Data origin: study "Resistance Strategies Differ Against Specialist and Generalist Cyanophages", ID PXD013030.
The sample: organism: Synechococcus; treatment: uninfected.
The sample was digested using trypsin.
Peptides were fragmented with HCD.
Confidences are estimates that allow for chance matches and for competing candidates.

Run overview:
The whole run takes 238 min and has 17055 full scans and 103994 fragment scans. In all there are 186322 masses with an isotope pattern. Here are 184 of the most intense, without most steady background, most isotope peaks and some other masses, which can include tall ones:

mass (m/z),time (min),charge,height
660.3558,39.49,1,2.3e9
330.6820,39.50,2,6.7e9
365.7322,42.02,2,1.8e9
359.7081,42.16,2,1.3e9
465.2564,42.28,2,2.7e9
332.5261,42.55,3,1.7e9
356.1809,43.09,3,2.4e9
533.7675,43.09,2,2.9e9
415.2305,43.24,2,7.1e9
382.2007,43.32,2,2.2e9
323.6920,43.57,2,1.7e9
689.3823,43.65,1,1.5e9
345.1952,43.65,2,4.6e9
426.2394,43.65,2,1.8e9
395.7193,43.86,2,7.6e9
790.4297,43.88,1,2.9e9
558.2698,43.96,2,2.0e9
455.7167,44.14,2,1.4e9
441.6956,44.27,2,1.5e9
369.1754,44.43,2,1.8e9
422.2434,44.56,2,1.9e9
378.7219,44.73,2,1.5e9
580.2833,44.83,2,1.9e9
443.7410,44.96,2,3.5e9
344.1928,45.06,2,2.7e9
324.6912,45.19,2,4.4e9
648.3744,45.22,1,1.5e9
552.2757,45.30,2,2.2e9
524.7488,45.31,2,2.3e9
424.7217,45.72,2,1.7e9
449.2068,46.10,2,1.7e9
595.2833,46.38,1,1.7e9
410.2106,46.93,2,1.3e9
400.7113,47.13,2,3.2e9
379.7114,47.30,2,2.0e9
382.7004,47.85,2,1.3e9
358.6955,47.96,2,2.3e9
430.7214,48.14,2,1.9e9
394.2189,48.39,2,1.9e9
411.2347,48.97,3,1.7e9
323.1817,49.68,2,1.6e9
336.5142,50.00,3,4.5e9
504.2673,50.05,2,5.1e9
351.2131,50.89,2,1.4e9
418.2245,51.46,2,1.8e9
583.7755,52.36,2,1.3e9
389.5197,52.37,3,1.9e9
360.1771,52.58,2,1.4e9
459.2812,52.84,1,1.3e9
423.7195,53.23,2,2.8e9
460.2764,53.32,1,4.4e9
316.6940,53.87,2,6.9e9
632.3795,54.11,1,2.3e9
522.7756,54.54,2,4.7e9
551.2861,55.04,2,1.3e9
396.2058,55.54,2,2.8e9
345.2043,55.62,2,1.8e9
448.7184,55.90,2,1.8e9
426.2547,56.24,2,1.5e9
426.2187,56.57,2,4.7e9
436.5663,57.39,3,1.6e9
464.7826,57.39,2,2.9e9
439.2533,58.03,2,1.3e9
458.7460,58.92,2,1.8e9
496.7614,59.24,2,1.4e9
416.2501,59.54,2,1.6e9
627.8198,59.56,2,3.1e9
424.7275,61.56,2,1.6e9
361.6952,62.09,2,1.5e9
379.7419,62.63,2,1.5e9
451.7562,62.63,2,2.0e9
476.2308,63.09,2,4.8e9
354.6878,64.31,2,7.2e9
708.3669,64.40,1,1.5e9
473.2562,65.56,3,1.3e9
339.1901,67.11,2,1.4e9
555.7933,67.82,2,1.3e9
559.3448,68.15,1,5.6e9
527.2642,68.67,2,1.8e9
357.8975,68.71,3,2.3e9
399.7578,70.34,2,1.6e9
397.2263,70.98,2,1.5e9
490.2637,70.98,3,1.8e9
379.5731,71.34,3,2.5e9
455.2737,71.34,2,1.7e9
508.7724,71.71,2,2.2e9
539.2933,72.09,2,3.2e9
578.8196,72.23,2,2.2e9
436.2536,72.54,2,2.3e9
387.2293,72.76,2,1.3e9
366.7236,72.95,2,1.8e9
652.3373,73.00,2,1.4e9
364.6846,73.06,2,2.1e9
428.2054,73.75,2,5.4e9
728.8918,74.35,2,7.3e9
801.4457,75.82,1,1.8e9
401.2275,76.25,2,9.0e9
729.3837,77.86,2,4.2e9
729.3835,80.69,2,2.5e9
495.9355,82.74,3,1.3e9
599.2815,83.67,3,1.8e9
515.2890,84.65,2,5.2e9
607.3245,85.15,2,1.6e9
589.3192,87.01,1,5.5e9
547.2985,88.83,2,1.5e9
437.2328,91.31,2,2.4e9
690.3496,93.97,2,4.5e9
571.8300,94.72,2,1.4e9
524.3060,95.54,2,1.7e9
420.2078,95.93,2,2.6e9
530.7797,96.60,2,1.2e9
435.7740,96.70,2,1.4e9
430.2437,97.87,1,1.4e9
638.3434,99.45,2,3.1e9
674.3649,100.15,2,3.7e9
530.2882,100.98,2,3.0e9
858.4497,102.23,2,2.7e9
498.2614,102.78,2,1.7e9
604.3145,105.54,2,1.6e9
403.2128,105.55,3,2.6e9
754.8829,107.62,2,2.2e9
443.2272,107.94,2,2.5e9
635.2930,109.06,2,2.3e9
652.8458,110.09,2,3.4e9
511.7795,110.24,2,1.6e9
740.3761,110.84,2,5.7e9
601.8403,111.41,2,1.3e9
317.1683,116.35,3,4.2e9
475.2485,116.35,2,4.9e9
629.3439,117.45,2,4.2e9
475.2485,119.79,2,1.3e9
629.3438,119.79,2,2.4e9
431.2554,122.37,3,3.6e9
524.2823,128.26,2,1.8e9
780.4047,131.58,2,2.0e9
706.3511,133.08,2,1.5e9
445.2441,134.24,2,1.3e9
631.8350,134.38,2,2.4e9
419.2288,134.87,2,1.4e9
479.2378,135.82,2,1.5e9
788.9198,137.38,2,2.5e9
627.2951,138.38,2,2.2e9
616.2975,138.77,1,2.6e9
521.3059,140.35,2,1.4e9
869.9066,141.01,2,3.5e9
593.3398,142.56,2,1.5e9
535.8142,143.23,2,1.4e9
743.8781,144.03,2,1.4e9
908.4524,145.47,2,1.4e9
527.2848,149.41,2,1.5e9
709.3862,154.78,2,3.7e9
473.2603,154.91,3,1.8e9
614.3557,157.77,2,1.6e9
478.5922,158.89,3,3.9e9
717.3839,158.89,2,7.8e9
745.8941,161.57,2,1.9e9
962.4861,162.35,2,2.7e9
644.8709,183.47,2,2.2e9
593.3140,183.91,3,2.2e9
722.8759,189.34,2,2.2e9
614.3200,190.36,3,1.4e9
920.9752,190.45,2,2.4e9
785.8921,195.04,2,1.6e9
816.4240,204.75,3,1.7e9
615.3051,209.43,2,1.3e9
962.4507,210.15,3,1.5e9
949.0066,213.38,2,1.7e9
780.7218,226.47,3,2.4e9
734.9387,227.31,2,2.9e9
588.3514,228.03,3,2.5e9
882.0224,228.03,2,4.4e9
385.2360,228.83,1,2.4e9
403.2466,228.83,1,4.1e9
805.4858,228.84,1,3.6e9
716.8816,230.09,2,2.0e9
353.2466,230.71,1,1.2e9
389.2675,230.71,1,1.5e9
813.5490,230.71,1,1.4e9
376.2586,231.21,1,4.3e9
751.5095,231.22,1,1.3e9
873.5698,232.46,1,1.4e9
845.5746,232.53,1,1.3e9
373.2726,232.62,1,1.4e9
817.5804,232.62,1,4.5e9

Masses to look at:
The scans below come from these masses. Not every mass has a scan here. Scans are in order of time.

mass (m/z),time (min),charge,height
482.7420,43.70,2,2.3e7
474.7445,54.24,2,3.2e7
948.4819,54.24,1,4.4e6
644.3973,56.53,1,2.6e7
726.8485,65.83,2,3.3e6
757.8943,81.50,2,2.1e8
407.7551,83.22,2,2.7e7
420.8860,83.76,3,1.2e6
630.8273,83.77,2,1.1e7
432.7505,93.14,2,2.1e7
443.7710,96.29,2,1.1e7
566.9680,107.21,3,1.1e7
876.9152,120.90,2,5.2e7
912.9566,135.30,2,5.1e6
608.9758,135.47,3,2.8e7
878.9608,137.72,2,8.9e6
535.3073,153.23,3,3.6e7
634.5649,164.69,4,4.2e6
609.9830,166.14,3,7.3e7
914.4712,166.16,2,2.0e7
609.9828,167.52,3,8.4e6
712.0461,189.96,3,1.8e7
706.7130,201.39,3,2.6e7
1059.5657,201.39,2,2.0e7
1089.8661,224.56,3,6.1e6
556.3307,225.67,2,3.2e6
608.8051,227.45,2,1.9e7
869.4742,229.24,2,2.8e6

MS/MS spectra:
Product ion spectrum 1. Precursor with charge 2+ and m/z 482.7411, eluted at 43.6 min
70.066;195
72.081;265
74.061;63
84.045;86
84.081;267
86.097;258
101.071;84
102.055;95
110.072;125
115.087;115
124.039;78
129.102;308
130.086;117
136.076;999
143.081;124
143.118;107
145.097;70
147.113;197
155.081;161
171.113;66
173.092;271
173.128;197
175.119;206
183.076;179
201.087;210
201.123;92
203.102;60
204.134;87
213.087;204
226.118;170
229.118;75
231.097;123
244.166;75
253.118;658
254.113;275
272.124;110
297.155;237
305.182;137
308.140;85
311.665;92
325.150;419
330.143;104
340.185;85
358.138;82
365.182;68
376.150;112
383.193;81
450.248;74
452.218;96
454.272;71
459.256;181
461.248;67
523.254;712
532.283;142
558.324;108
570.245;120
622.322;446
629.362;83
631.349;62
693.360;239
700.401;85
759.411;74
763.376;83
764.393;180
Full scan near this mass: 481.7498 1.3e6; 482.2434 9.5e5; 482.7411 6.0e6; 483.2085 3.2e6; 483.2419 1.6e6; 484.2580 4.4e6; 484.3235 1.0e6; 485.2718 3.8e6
Ion assignments:
imm(V)	72.081
imm(T)	74.061
imm(E-H2O)	84.045
imm(K-NH3)	84.081
a1	102.055
y1-H2O	129.102
y1-NH3	130.086
y1	147.113
a2	173.092
b2-H2O	183.076
b2	201.087
y2	204.134
b3-H2O	254.113
b3	272.124
y3	305.182
y6++	311.665
b4-H2O	325.150
y4	452.218
y5-CH4SO	459.256
y5	523.254
y6-CH4SO	558.324
y6	622.322
y7-CH4SO	629.362
y7	693.360
y8-CH4SO	700.401
y8	764.393
Candidate: EAAAVAM(+15.99)TGK
Estimated confidence: 99%

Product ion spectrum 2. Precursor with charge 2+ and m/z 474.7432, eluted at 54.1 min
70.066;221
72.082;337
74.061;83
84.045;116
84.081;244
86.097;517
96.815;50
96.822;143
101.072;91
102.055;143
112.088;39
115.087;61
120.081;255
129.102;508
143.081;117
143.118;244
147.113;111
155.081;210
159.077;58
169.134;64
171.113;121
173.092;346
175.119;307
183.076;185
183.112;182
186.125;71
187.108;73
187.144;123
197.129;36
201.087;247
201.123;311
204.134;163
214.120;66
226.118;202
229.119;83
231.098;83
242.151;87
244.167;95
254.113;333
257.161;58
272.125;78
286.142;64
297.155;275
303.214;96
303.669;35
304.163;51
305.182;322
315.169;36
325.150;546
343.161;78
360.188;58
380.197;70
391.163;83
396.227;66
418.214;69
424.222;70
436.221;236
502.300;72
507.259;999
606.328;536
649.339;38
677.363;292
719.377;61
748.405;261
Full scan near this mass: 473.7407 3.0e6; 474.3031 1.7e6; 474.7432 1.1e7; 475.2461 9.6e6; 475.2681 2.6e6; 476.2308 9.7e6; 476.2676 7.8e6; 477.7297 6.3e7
Compared with scan 1, this peptide measures about 16.00 Da lighter. Recurring here: that scan's b2, b3, y1, y2 and y3. Shifted by that mass, divided by the ion's charge: scan 1's y4 to 436.221, y5 to 507.259, y6 to 606.328, y6++ to 303.669, y7 to 677.363.
Ion assignments:
imm(V)	72.082
imm(T)	74.061
imm(E-H2O)	84.045
imm(K-NH3)	84.081
a1	102.055
AA-CO internal	115.087
y1-H2O	129.102
AA internal	143.081
AV-CO internal	143.118
y1	147.113
TG internal	159.077
AV internal	171.113
a2	173.092
b2-H2O	183.076
y2-H2O	186.125
y2-NH3	187.108
b2	201.087
y2	204.134
AAA internal	214.120
AAV internal	242.151
b3-H2O	254.113
b3	272.125
y6++	303.669
y3	305.182
a4	315.169
b4-H2O	325.150
b4	343.161
y4-H2O	418.214
b5-H2O	424.222
y4	436.221
y5	507.259
y6	606.328
y7	677.363
y8	748.405
Candidate: EAAAVAMTGK
Estimated confidence: 99%

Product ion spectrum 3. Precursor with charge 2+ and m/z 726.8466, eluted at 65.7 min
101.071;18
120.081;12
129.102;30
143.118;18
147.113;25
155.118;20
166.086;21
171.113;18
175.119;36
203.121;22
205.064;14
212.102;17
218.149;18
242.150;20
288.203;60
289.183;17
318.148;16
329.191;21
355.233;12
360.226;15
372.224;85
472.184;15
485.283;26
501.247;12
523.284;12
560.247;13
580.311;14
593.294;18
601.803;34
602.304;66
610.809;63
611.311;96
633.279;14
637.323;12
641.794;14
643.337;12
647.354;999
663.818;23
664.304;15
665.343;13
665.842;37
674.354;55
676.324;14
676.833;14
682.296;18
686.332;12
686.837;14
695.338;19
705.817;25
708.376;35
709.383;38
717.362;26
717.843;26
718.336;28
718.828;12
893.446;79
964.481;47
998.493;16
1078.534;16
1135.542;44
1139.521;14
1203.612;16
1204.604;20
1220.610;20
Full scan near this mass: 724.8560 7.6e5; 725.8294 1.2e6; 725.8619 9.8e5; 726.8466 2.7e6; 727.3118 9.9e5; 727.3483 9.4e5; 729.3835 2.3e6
Ion assignments:
imm(Q)	101.071
y1-H2O	129.102
a2	143.118
y1	147.113
b2	171.113
y2	218.149
y3	289.183
b3	318.148
y4	360.226
b5-NH3	472.184
y5	523.284
b6	560.247
y13-NH3++	633.279
y6	637.323
y13++	641.794
y7	708.376
prec-H2O++	717.843
prec-NH3++	718.336
y9	893.446
y10	964.481
y11	1078.534
y12	1135.542
Candidate: GLM(+15.99)GNAGQANYAAAK
Estimated confidence: 99%

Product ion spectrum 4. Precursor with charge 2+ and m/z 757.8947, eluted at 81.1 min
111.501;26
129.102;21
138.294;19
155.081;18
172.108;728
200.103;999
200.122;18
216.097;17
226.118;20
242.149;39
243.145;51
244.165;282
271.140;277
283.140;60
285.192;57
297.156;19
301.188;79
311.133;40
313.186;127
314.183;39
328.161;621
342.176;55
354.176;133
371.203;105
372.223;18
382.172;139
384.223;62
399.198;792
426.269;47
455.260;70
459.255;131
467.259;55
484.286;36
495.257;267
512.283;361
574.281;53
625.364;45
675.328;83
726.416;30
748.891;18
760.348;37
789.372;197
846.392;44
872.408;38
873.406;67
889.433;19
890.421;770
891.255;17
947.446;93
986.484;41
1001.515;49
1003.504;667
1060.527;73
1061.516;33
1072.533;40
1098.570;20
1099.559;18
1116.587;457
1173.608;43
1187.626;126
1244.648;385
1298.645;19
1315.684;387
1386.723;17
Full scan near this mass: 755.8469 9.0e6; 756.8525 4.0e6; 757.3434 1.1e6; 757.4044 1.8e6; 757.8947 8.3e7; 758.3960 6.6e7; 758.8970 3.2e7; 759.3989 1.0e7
Ion assignments: nothing assigned
Candidate: none found

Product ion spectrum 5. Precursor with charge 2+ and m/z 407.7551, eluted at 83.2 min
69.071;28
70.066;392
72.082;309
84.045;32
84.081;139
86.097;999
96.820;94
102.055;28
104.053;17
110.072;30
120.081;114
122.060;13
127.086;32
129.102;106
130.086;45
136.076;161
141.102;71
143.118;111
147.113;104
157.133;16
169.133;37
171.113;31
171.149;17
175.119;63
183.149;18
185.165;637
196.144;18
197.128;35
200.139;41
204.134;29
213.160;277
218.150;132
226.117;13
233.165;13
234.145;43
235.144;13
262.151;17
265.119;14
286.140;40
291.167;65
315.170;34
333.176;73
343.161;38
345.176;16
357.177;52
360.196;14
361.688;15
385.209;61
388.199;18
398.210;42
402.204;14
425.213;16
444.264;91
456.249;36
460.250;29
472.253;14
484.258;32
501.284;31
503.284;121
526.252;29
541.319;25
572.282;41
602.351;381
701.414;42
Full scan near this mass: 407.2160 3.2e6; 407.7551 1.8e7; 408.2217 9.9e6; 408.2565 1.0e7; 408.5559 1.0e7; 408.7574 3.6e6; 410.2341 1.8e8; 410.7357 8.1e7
Ion assignments:
imm(V)	72.082
imm(K-NH3)	84.081
imm(L/I)	86.097
y1-H2O	129.102
y1-NH3	130.086
GI-CO internal	143.118
y1	147.113
GI internal	171.113
a2	185.165
y2-H2O	200.139
b2	213.160
y2	218.150
GID internal	286.140
y3-H2O	315.170
y3	333.176
GIDA internal	357.177
VGID internal	385.209
y5	503.284
y6	602.351
y7	701.414
Candidate: IVVGIDAK
Estimated confidence: 99%

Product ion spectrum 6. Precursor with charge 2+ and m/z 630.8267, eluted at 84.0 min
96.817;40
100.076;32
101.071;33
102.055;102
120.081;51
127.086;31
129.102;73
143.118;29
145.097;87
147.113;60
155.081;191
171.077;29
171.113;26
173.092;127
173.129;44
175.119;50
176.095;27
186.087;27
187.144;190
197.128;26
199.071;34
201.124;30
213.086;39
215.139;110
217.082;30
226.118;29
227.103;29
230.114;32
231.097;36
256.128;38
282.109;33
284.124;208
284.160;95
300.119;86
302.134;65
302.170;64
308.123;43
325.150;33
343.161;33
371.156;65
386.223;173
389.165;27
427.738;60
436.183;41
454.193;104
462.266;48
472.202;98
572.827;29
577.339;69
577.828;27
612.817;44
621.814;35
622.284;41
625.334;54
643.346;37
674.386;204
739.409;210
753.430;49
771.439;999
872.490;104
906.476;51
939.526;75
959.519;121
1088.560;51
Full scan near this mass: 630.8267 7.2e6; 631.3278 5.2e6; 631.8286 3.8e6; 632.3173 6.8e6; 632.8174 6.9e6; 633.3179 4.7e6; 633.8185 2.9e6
Ion assignments:
imm(E)	102.055
imm(F)	120.081
y1-H2O	129.102
a2	145.097
y1	147.113
b2-H2O	155.081
b2	173.092
ES-H2O internal	199.071
TE-H2O internal	213.086
ES internal	217.082
TE internal	231.097
b3-H2O	284.124
b3	302.134
b4-H2O	371.156
y7++	386.223
b4	389.165
y8-H2O++	427.738
y4-H2O	462.266
b5-H2O	472.202
y5	577.339
PPPSFV internal	625.334
y6	674.386
y7-H2O	753.430
y7	771.439
y8	872.490
y9	959.519
y10	1088.560
Candidate: ATESTPPPSFVK
Estimated confidence: 99%

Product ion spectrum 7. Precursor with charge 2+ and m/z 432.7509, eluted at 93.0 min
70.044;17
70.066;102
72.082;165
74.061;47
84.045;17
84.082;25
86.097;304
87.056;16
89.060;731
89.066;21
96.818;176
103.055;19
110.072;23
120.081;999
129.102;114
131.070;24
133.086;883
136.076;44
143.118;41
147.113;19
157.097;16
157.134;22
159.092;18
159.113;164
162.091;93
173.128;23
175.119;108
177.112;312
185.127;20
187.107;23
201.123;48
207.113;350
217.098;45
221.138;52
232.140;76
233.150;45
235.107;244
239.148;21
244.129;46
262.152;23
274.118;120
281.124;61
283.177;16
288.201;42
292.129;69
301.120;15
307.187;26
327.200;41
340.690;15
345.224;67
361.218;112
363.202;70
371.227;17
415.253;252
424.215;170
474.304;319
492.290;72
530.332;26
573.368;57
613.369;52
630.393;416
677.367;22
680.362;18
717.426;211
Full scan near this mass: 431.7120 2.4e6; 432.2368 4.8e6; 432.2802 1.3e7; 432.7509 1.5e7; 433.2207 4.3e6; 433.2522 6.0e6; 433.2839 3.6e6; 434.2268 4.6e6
Ion assignments:
imm(V)	72.082
imm(L/I)	86.097
imm(F)	120.081
GV-CO internal	129.102
GV internal	157.097
VS-CO internal	159.113
y1	175.119
VS internal	187.107
a2	207.113
b2-H2O	217.098
b2	235.107
SGV internal	244.129
y2	262.152
b3-H2O	274.118
b3	292.129
y6-NH3++	307.187
y3	361.218
y4	474.304
y5	573.368
y6-NH3	613.369
y6	630.393
y7	717.426
Candidate: FSGVLVSR
Estimated confidence: 99%

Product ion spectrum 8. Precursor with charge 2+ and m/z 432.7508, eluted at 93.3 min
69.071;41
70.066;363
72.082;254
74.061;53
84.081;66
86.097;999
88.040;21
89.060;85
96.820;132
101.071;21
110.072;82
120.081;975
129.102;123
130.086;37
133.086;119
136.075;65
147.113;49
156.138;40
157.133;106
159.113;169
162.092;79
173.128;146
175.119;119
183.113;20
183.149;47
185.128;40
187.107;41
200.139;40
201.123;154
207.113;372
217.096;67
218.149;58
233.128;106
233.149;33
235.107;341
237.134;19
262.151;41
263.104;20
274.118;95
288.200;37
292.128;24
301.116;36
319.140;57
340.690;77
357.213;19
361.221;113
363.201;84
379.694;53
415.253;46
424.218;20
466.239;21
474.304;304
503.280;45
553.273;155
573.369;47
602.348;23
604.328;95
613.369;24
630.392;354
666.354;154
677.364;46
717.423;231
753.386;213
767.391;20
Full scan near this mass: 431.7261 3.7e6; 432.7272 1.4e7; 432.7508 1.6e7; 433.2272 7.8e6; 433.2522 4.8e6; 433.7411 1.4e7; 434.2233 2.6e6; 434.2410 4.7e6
Same precursor as scan 7 and at about the same time. The peaks in common include scan 7's b3, y1, y2, y3, y4, y5, y6 and y7.
Ion assignments:
imm(V)	72.082
imm(L/I)	86.097
imm(F)	120.081
VS-CO internal	159.113
y1	175.119
VS internal	187.107
a2	207.113
b2-H2O	217.096
b2	235.107
y2	262.151
b3-H2O	274.118
b3	292.128
SGVL internal	357.213
y3	361.221
y4	474.304
y5	573.369
y6-NH3	613.369
y6	630.392
y7	717.423
Candidate: FSGVLVSR
Estimated confidence: 99%

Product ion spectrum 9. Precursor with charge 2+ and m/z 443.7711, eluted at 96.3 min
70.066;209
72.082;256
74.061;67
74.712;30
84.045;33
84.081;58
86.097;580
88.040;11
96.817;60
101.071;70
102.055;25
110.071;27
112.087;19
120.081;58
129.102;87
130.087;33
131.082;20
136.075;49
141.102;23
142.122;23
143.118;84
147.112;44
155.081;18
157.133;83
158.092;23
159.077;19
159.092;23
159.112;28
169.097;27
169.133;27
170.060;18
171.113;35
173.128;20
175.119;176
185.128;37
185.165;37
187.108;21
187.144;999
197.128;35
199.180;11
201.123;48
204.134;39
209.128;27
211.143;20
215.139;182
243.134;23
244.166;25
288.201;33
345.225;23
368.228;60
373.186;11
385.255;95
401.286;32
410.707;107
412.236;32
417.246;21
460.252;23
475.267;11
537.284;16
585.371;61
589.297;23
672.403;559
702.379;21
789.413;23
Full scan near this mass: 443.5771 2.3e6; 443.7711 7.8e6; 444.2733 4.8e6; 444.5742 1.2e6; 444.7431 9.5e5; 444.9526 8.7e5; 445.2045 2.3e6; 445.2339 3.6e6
Ion assignments:
imm(P)	70.066
a1	74.061
imm(L/I)	86.097
imm(R-NH3)	112.087
y1-NH3	158.092
IS-CO internal	173.128
y1	175.119
a2	187.144
b2-H2O	197.128
IS internal	201.123
IP internal	211.143
b2	215.139
y2	288.201
y3-NH3	368.228
y3	385.255
y5	585.371
y6	672.403
Candidate: TISSIPLR
Estimated confidence: 98%

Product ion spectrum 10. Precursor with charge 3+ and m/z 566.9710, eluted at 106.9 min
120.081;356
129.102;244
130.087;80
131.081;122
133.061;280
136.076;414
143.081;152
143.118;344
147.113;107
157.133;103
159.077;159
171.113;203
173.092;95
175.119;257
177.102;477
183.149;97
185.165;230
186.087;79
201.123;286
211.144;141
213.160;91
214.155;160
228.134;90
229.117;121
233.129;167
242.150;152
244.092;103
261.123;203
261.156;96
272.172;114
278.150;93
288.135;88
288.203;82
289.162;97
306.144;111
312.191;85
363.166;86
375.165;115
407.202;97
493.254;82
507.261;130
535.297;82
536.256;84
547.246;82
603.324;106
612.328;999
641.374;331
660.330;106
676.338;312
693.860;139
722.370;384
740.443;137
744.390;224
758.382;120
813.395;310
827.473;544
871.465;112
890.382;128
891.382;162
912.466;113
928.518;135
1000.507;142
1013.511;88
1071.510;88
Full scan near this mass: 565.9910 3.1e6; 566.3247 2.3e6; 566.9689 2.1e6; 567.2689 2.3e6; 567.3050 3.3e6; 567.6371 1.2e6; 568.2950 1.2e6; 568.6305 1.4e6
Ion assignments: nothing assigned
Candidate: none found

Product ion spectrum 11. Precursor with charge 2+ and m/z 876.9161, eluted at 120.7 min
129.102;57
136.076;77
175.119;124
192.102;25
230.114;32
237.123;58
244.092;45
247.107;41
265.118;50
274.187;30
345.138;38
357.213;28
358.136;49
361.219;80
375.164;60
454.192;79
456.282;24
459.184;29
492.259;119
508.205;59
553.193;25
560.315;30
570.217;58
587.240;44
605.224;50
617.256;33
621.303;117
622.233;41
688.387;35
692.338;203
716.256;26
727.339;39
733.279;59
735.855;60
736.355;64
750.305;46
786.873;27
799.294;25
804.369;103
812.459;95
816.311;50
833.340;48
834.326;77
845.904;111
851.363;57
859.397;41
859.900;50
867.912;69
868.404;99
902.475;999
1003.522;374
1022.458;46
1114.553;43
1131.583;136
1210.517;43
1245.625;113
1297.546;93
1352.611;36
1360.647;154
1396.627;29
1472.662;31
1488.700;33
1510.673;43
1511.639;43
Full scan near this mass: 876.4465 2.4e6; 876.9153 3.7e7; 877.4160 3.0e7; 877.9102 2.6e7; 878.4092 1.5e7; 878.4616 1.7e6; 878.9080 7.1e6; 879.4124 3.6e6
Ion assignments:
imm(Y)	136.076
y1	175.119
TQ internal	230.114
a2	237.123
QD internal	244.092
b2-H2O	247.107
b2	265.118
y2	274.187
TQD internal	345.138
QDN internal	358.136
y3	361.219
b3-H2O	375.164
TQDN internal	459.184
y4	492.259
b4	508.205
b5-NH3	605.224
y5	621.303
y6	692.338
b6-NH3	733.279
y13-H2O++	735.855
y13-H2O++ iso1	736.355
b6	750.305
y14-NH3++	786.873
b7-H2O	833.340
b7-NH3	834.326
prec-H2O++	867.912
prec-NH3++	868.404
y8	902.475
y9	1003.522
y10-NH3	1114.553
y10	1131.583
y11	1245.625
y12	1360.647
y13	1488.700
Candidate: YTQDNQTPIAEMSVR
Estimated confidence: 99%

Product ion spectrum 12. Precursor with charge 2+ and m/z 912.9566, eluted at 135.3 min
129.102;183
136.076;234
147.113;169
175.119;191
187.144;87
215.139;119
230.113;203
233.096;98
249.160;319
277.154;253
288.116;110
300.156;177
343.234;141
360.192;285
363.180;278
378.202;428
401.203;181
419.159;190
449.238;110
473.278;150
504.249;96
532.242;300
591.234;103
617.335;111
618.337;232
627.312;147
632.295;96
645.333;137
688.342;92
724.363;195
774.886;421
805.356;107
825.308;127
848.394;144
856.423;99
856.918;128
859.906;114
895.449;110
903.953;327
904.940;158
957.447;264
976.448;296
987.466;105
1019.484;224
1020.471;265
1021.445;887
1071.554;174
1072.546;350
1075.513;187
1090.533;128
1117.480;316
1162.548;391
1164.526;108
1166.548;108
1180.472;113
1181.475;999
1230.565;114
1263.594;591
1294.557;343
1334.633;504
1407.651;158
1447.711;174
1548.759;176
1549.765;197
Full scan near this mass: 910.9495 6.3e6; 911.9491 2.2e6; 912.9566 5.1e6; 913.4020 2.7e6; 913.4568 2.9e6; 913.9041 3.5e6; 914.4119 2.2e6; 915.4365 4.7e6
Ion assignments:
y1-H2O	129.102
imm(Y)	136.076
y1	147.113
a2	249.160
b2	277.154
b3-H2O	360.192
b3	378.202
YTLA internal	449.238
b4-H2O	473.278
y4	618.337
y10++	632.295
y12++	724.363
y13++	774.886
y14++	856.423
y14++ iso1	856.918
prec-H2O++	903.953
y7	976.448
y8	1075.513
y9	1162.548
y10	1263.594
y11	1334.633
y12	1447.711
y13	1548.759
b13	1549.765
Candidate: LYTLATSVNEDRWEK
Estimated confidence: 99%

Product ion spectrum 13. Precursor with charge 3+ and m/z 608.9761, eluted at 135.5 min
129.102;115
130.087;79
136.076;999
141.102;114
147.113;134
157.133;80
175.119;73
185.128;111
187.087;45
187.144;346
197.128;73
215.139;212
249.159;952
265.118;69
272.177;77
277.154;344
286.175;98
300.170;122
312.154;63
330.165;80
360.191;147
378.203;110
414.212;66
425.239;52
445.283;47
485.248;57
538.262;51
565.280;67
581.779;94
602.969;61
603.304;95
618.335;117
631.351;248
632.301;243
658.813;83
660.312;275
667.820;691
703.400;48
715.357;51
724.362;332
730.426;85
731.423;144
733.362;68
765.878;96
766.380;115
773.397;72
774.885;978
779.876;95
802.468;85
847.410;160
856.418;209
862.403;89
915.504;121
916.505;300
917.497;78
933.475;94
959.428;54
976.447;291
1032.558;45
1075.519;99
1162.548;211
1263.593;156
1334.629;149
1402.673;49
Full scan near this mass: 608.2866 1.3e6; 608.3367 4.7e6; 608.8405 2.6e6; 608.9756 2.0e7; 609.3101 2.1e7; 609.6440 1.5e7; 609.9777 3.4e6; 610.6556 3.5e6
The same neutral mass as scan 12, in a different charge state and at about the same time. Shared peaks include that scan's y8, y9, y10, y10++, y11, y12++, y13++ and y14++.
Ion assignments:
y1-H2O	129.102
y1-NH3	130.087
imm(Y)	136.076
y1	147.113
LA-CO internal	157.133
LA internal	185.128
TL-CO internal	187.144
TL-H2O internal	197.128
TL internal	215.139
a2	249.159
YT internal	265.118
b2	277.154
TLA internal	286.175
b3-H2O	360.191
b3	378.203
y8++	538.262
y9++	581.779
prec-H2O+++	602.969
prec-NH3+++	603.304
y4	618.335
y10++	632.301
y11-H2O++	658.813
y11++	667.820
y5-H2O	715.357
y12++	724.362
y5	733.362
y13-H2O++	765.878
b13-H2O++	766.380
y13++	774.885
y14-H2O++	847.410
y14++	856.418
y6	862.403
y7-NH3	959.428
y7	976.447
y8	1075.519
y9	1162.548
y10	1263.593
y11	1334.629
Candidate: LYTLATSVNEDRWEK
Estimated confidence: 99%

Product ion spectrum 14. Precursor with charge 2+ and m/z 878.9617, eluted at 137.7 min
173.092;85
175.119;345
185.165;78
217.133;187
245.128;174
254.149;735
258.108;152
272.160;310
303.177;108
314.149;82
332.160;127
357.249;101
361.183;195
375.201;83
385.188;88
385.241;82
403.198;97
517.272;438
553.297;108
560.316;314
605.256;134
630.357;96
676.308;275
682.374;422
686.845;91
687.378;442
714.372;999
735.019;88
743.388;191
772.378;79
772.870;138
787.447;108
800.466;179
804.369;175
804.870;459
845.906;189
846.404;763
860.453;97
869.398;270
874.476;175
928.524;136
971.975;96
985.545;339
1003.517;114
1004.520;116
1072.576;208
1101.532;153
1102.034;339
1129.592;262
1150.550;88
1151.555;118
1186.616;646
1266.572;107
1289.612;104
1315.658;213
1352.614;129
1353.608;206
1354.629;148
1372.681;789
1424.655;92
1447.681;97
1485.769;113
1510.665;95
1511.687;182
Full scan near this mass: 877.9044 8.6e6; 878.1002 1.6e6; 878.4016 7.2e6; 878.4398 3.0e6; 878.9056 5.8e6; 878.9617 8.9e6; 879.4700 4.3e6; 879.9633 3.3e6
Ion assignments:
b2	173.092
y1	175.119
b3-H2O	254.149
b3	272.160
a4	357.249
y3	361.183
b4	385.241
y5	517.272
b6-H2O	553.297
y6	630.357
y16++	686.845
y7	687.378
y17++	743.388
b9	772.378
y8	800.466
y10	928.524
y11	985.545
y12	1072.576
y13	1129.592
y14	1186.616
y15	1315.658
y16	1372.681
y17	1485.769
Candidate: ATVIGEGGSGGALGIGVADR
Estimated confidence: 99%

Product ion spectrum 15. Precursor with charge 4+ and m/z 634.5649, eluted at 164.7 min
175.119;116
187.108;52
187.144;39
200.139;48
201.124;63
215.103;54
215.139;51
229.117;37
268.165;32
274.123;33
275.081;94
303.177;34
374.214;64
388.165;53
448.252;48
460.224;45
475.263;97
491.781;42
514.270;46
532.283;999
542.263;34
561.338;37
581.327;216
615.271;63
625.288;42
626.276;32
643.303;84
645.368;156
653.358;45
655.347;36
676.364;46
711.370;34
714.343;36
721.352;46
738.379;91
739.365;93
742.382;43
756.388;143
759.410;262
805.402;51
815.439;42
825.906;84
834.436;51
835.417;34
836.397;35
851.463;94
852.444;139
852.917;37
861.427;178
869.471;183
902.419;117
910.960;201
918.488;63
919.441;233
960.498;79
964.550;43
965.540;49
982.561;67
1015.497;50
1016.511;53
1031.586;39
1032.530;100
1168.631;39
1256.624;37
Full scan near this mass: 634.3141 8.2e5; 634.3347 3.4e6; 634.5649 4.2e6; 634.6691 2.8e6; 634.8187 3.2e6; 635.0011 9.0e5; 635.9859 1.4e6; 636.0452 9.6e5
Ion assignments:
y1	175.119
a2	187.108
b2	215.103
y4	448.252
y5	561.338
b6	615.271
y11++	653.358
y6	676.364
b7	714.343
y7	805.402
y14++	825.906
y15-NH3++	852.917
y15++	861.427
y16++	910.960
y8	918.488
y17++	960.498
y9	1031.586
y10	1168.631
Candidate: VDSGQQVVATEDHHILEDITTAR via the M+1 peak
Estimated confidence: 98%

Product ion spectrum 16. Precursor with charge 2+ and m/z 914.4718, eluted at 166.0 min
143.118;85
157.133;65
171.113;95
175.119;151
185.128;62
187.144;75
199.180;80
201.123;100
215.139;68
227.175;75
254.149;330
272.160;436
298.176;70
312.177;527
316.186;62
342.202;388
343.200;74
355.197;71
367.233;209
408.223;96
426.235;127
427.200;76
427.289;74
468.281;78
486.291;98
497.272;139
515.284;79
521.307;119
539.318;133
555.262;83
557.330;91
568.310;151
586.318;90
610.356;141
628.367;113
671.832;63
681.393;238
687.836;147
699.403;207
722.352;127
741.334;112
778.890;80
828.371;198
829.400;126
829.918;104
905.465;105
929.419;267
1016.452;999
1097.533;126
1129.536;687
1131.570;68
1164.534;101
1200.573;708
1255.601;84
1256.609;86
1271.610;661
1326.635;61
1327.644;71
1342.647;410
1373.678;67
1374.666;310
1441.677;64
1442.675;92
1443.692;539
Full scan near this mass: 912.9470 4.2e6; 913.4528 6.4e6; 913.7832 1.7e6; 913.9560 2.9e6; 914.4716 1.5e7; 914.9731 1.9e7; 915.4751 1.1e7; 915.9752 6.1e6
Ion assignments:
a2	143.118
AI-CO internal	157.133
b2	171.113
y1	175.119
AI internal	185.128
IT-CO internal	187.144
IS internal	201.123
IT internal	215.139
b3-H2O	254.149
b3	272.160
TIT-H2O internal	298.176
y2	312.177
TIT internal	316.186
AAIS internal	343.200
b4-H2O	367.233
y3	427.200
b5-H2O	468.281
b5	486.291
b6-H2O	539.318
y4	555.262
b6	557.330
b7-H2O	610.356
b7	628.367
y12++	671.832
b8-H2O	681.393
b8	699.403
y13++	722.352
y5	741.334
y14++	778.890
y6	828.371
prec-H2O++	905.465
y7	929.419
y8	1016.452
y9	1129.536
y10	1200.573
y11	1271.610
y12	1342.647
y13	1443.692
Candidate: GITITAAAISTSWQDHR
Estimated confidence: 99%

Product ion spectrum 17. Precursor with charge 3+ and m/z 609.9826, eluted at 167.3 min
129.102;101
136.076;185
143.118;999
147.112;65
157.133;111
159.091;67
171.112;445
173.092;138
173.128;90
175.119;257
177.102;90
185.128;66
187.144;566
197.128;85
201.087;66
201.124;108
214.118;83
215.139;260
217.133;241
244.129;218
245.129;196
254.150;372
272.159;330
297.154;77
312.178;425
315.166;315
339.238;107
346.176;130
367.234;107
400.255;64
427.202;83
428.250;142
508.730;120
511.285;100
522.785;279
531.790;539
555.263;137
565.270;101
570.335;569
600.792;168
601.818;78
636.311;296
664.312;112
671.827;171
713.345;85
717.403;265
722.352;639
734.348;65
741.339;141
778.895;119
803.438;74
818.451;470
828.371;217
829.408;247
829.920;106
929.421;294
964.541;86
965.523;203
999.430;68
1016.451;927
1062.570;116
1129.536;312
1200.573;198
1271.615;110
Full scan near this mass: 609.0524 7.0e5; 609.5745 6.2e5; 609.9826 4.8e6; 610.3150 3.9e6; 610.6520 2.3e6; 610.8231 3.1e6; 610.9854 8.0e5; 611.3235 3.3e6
Same neutral mass as scan 16, at another charge. The peaks in common include scan 16's y7, y8, y9, y10, y11, y12++, y13++ and y14++.
Ion assignments:
a2	143.118
AI-CO internal	157.133
imm(W)	159.091
b2	171.112
TA internal	173.092
IS-CO internal	173.128
y1	175.119
AI internal	185.128
IT-CO internal	187.144
IT-H2O internal	197.128
IS internal	201.124
AAA internal	214.118
IT internal	215.139
TAA internal	244.129
b3-H2O	254.150
b3	272.159
y2	312.178
TAAA internal	315.166
b4-H2O	367.234
y3	427.202
y8++	508.730
y4	555.263
y9++	565.270
y10++	600.792
y11++	636.311
y12++	671.827
y13-H2O++	713.345
y13++	722.352
y5	741.339
y14++	778.895
y6	828.371
y15++	829.408
y7	929.421
y8-NH3	999.430
y8	1016.451
y9	1129.536
y10	1200.573
y11	1271.615
Candidate: GITITAAAISTSWQDHR
Estimated confidence: 99%
Likely co-fragmented peptide: GTPFTFPLGAGR, 2+, precursor 610.82. Ions: y6 570.335, y7 717.403, y8 818.451, y9 965.523, y10 1062.570

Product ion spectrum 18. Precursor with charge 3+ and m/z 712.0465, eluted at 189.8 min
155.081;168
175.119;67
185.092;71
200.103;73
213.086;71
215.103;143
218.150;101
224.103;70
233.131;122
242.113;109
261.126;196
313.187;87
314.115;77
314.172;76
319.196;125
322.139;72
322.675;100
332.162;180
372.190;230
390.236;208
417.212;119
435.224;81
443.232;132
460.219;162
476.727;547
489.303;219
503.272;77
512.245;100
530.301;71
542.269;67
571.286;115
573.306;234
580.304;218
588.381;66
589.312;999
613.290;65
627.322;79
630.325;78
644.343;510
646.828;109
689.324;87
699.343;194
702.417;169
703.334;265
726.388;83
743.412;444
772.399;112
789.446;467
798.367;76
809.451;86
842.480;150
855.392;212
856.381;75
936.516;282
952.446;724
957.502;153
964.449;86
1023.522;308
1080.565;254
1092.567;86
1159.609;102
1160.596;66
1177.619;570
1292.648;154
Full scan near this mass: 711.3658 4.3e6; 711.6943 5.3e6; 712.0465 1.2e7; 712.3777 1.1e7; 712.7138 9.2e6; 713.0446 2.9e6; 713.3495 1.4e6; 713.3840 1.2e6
Ion assignments:
PG internal	155.081
DP-CO internal	185.092
AQ internal	200.103
DP internal	213.086
VD internal	215.103
y2	218.150
PGS-H2O internal	224.103
a2	233.131
PGS internal	242.113
b2	261.126
LAQ internal	313.187
VVD internal	314.172
y3	319.196
SFS internal	322.139
b3	332.162
y4	390.236
b4	460.219
y5	489.303
y10-H2O++	503.272
b5	573.306
y12-H2O++	580.304
y12++	589.312
b6-NH3	627.322
b6	644.343
y13++	646.828
y7	702.417
b7-NH3	726.388
b7	743.412
y8	789.446
b8	842.480
y9	936.516
b9	957.502
y11	1080.565
y12-H2O	1159.609
y12-NH3	1160.596
y12	1177.619
y13	1292.648
Candidate: M(+15.99)LAQLAVVDPGSFSNVVATAK
Estimated confidence: 99%

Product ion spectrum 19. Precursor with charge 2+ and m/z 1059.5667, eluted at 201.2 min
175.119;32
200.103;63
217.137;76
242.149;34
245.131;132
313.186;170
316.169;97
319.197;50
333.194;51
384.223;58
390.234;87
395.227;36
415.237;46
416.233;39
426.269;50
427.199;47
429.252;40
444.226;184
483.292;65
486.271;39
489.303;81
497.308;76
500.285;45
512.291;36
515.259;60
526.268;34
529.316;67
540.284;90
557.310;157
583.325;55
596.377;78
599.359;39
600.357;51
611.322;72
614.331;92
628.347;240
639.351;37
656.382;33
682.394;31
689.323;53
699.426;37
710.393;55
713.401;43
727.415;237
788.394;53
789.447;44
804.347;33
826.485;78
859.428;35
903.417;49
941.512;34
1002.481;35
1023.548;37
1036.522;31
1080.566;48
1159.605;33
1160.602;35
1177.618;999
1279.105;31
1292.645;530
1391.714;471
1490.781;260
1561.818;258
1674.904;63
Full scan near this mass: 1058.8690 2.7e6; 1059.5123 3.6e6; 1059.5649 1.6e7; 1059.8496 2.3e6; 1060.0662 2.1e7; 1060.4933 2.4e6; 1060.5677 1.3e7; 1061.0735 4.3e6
Compared with scan 18, this peptide measures about 16.00 Da lighter. Recurring here: scan 18's y3, y4, y5, y8, y11, y12 and y13. Moved by the same mass: scan 18's b2 to 245.131, b3 to 316.169, b4 to 444.226, b5 to 557.310, b6 to 628.347.
Ion assignments:
AQ internal	200.103
a2	217.137
QL internal	242.149
b2	245.131
LAQ internal	313.186
b3	316.169
y3	319.197
AQLA internal	384.223
y4	390.234
a4	416.233
LAQL internal	426.269
b4-NH3	427.199
b4	444.226
y5	489.303
a5	529.316
b5-NH3	540.284
b5	557.310
a6	600.357
b6-NH3	611.322
b6	628.347
b7-NH3	710.393
b7	727.415
y8	789.447
b8	826.485
b9	941.512
y10	1023.548
y11	1080.566
y12-H2O	1159.605
y12-NH3	1160.602
y12	1177.618
y13	1292.645
y14	1391.714
y15	1490.781
y16	1561.818
y17	1674.904
Candidate: MLAQLAVVDPGSFSNVVATAK
Estimated confidence: 99%

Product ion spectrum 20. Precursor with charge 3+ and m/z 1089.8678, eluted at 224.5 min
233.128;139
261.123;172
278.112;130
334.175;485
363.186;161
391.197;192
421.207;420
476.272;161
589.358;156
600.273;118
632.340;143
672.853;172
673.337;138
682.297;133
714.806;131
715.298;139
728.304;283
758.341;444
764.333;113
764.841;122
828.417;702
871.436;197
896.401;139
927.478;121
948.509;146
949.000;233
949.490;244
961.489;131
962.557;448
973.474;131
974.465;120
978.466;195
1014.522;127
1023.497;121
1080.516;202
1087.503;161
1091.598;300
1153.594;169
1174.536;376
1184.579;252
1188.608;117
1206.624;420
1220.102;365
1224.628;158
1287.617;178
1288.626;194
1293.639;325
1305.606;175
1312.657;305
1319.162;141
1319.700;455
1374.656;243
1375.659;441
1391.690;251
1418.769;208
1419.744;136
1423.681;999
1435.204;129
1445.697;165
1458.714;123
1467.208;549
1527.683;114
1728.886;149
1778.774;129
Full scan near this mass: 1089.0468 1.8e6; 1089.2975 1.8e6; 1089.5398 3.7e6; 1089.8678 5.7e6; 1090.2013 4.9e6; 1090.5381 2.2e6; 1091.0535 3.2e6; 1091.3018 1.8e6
Ion assignments:
PY-CO internal	233.128
PY internal	261.123
b3	334.175
y3	363.186
b4	421.207
y4	476.272
y5	589.358
y16++	961.489
y8	962.557
y9	1091.598
y20++	1184.579
y10-H2O	1188.608
y10	1206.624
y21++	1220.102
y22++	1293.639
y11	1319.700
y24-CH4SO++	1391.690
y12	1418.769
y24++	1423.681
y25-CH4SO++	1435.204
y25-NH3++	1458.714
y25++	1467.208
Candidate: GYISPYFATDTERM(+15.99)EAVLDEPYILLTDK via the M+1 peak
Estimated confidence: 99%

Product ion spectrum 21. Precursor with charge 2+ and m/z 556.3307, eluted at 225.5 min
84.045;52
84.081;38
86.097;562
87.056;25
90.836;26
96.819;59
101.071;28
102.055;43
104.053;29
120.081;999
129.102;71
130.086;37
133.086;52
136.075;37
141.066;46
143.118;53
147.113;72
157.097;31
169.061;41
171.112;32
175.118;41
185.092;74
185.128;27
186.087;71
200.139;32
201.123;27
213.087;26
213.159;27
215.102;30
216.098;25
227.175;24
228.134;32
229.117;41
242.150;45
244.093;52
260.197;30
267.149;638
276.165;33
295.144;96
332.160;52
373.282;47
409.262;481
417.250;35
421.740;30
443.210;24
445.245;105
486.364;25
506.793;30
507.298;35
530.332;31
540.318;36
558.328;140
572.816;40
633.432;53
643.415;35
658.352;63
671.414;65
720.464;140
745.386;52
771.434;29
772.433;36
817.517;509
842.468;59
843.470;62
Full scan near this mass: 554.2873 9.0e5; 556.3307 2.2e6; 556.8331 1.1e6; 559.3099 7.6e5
Ion assignments:
imm(K-NH3)	84.081
imm(L/I)	86.097
imm(F)	120.081
y1-H2O	129.102
y1-NH3	130.086
y1	147.113
PS-CO internal	157.097
PS internal	185.092
LL internal	227.175
y2	260.197
a2	267.149
b2	295.144
FPS internal	332.160
y3	373.282
y7++	409.262
PSFL internal	445.245
y4	486.364
PSFLL internal	558.328
y5	633.432
PSFLLL internal	671.414
y6	720.464
y7	817.517
Candidate: FFPSFLLLK
Estimated confidence: 99%

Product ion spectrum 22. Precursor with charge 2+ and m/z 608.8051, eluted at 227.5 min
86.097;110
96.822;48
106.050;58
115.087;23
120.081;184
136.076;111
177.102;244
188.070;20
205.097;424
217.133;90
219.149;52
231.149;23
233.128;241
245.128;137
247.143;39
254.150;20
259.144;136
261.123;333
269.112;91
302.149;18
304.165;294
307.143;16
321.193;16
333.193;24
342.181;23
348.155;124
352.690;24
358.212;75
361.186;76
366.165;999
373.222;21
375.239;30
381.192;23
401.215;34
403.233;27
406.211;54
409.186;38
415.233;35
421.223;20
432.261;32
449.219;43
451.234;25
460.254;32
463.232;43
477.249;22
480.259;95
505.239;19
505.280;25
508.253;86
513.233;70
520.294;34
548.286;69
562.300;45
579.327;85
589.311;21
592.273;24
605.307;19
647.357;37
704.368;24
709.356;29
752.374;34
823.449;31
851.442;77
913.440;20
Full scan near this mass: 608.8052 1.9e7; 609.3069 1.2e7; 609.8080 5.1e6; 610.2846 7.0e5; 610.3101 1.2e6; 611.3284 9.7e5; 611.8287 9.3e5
Ion assignments:
y1	106.050
imm(F)	120.081
imm(Y)	136.076
a2	177.102
b2	205.097
PF-CO internal	217.133
FV-CO internal	219.149
PY-CO internal	233.128
PF internal	245.128
FV internal	247.143
GVP internal	254.150
PY internal	261.123
y2	269.112
b3	304.165
PFP internal	342.181
y3-H2O	348.155
y3	366.165
FGVP internal	401.215
VFGV internal	403.233
b4	451.234
a5	480.259
PFPY internal	505.239
b5	508.253
y4	513.233
b6-H2O	589.311
y5-H2O	592.273
b7	704.368
y6	709.356
a8	823.449
b8	851.442
y8	913.440
Candidate: GFVFGVPFPYS
Estimated confidence: 99%

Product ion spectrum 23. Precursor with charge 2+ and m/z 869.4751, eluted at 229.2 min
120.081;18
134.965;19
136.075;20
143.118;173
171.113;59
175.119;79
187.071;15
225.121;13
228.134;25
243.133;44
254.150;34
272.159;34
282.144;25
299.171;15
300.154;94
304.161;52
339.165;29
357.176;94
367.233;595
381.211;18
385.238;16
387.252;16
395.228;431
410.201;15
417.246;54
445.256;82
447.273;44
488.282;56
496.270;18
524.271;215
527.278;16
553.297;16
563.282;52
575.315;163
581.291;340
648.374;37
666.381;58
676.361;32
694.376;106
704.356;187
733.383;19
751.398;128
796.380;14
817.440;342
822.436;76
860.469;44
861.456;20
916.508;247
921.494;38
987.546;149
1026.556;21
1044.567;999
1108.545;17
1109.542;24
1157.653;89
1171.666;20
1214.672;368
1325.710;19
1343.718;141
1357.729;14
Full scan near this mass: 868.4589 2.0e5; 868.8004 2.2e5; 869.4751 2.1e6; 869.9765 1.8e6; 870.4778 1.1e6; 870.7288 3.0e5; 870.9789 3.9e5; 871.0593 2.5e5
Ion assignments:
LG-CO internal	143.118
LG internal	171.113
y1	175.119
EG internal	187.071
b2	225.121
GIG internal	228.134
IE internal	243.133
a3	254.150
SAL internal	272.159
b3	282.144
GIGA internal	299.171
GIE internal	300.154
y2	304.161
GIEG internal	357.176
a4	367.233
b4	395.228
y3	417.246
y4	488.282
b5	524.271
a6	553.297
b6-H2O	563.282
y5	575.315
b6	581.291
a7	666.381
b7-H2O	676.361
b7	694.376
y6	704.356
b8-H2O	733.383
b8	751.398
y7	817.440
b9	822.436
prec-H2O++	860.469
y8	916.508
b10	921.494
y9	987.546
y10-H2O	1026.556
y10	1044.567
y11	1157.653
y12	1214.672
y13-H2O	1325.710
y13	1343.718
Candidate: (-17.03)-QLGIEGIGAVLESALER
Estimated confidence: 99%

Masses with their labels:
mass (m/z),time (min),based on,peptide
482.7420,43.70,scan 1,EAAAVAM(+15.99)TGK
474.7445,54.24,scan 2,EAAAVAMTGK
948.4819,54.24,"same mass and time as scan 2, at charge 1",EAAAVAMTGK
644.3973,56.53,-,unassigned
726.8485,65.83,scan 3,GLM(+15.99)GNAGQANYAAAK
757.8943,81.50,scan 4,unassigned
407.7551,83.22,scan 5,IVVGIDAK
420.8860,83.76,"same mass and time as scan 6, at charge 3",ATESTPPPSFVK
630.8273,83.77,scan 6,ATESTPPPSFVK
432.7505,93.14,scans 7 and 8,FSGVLVSR
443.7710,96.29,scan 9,TISSIPLR
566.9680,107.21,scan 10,unassigned
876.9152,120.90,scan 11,YTQDNQTPIAEMSVR
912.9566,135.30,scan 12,LYTLATSVNEDRWEK
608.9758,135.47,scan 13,LYTLATSVNEDRWEK
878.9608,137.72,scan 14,ATVIGEGGSGGALGIGVADR
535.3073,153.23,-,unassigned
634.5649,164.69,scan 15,VDSGQQVVATEDHHILEDITTAR via the M+1 peak
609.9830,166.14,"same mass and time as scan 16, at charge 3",GITITAAAISTSWQDHR
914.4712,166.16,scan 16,GITITAAAISTSWQDHR
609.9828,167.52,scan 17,GITITAAAISTSWQDHR
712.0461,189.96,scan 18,M(+15.99)LAQLAVVDPGSFSNVVATAK
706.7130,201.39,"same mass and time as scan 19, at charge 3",MLAQLAVVDPGSFSNVVATAK
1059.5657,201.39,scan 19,MLAQLAVVDPGSFSNVVATAK
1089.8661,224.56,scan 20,GYISPYFATDTERM(+15.99)EAVLDEPYILLTDK via the M+1 peak
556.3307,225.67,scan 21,FFPSFLLLK
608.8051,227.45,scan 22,GFVFGVPFPYS
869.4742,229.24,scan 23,(-17.03)-QLGIEGIGAVLESALER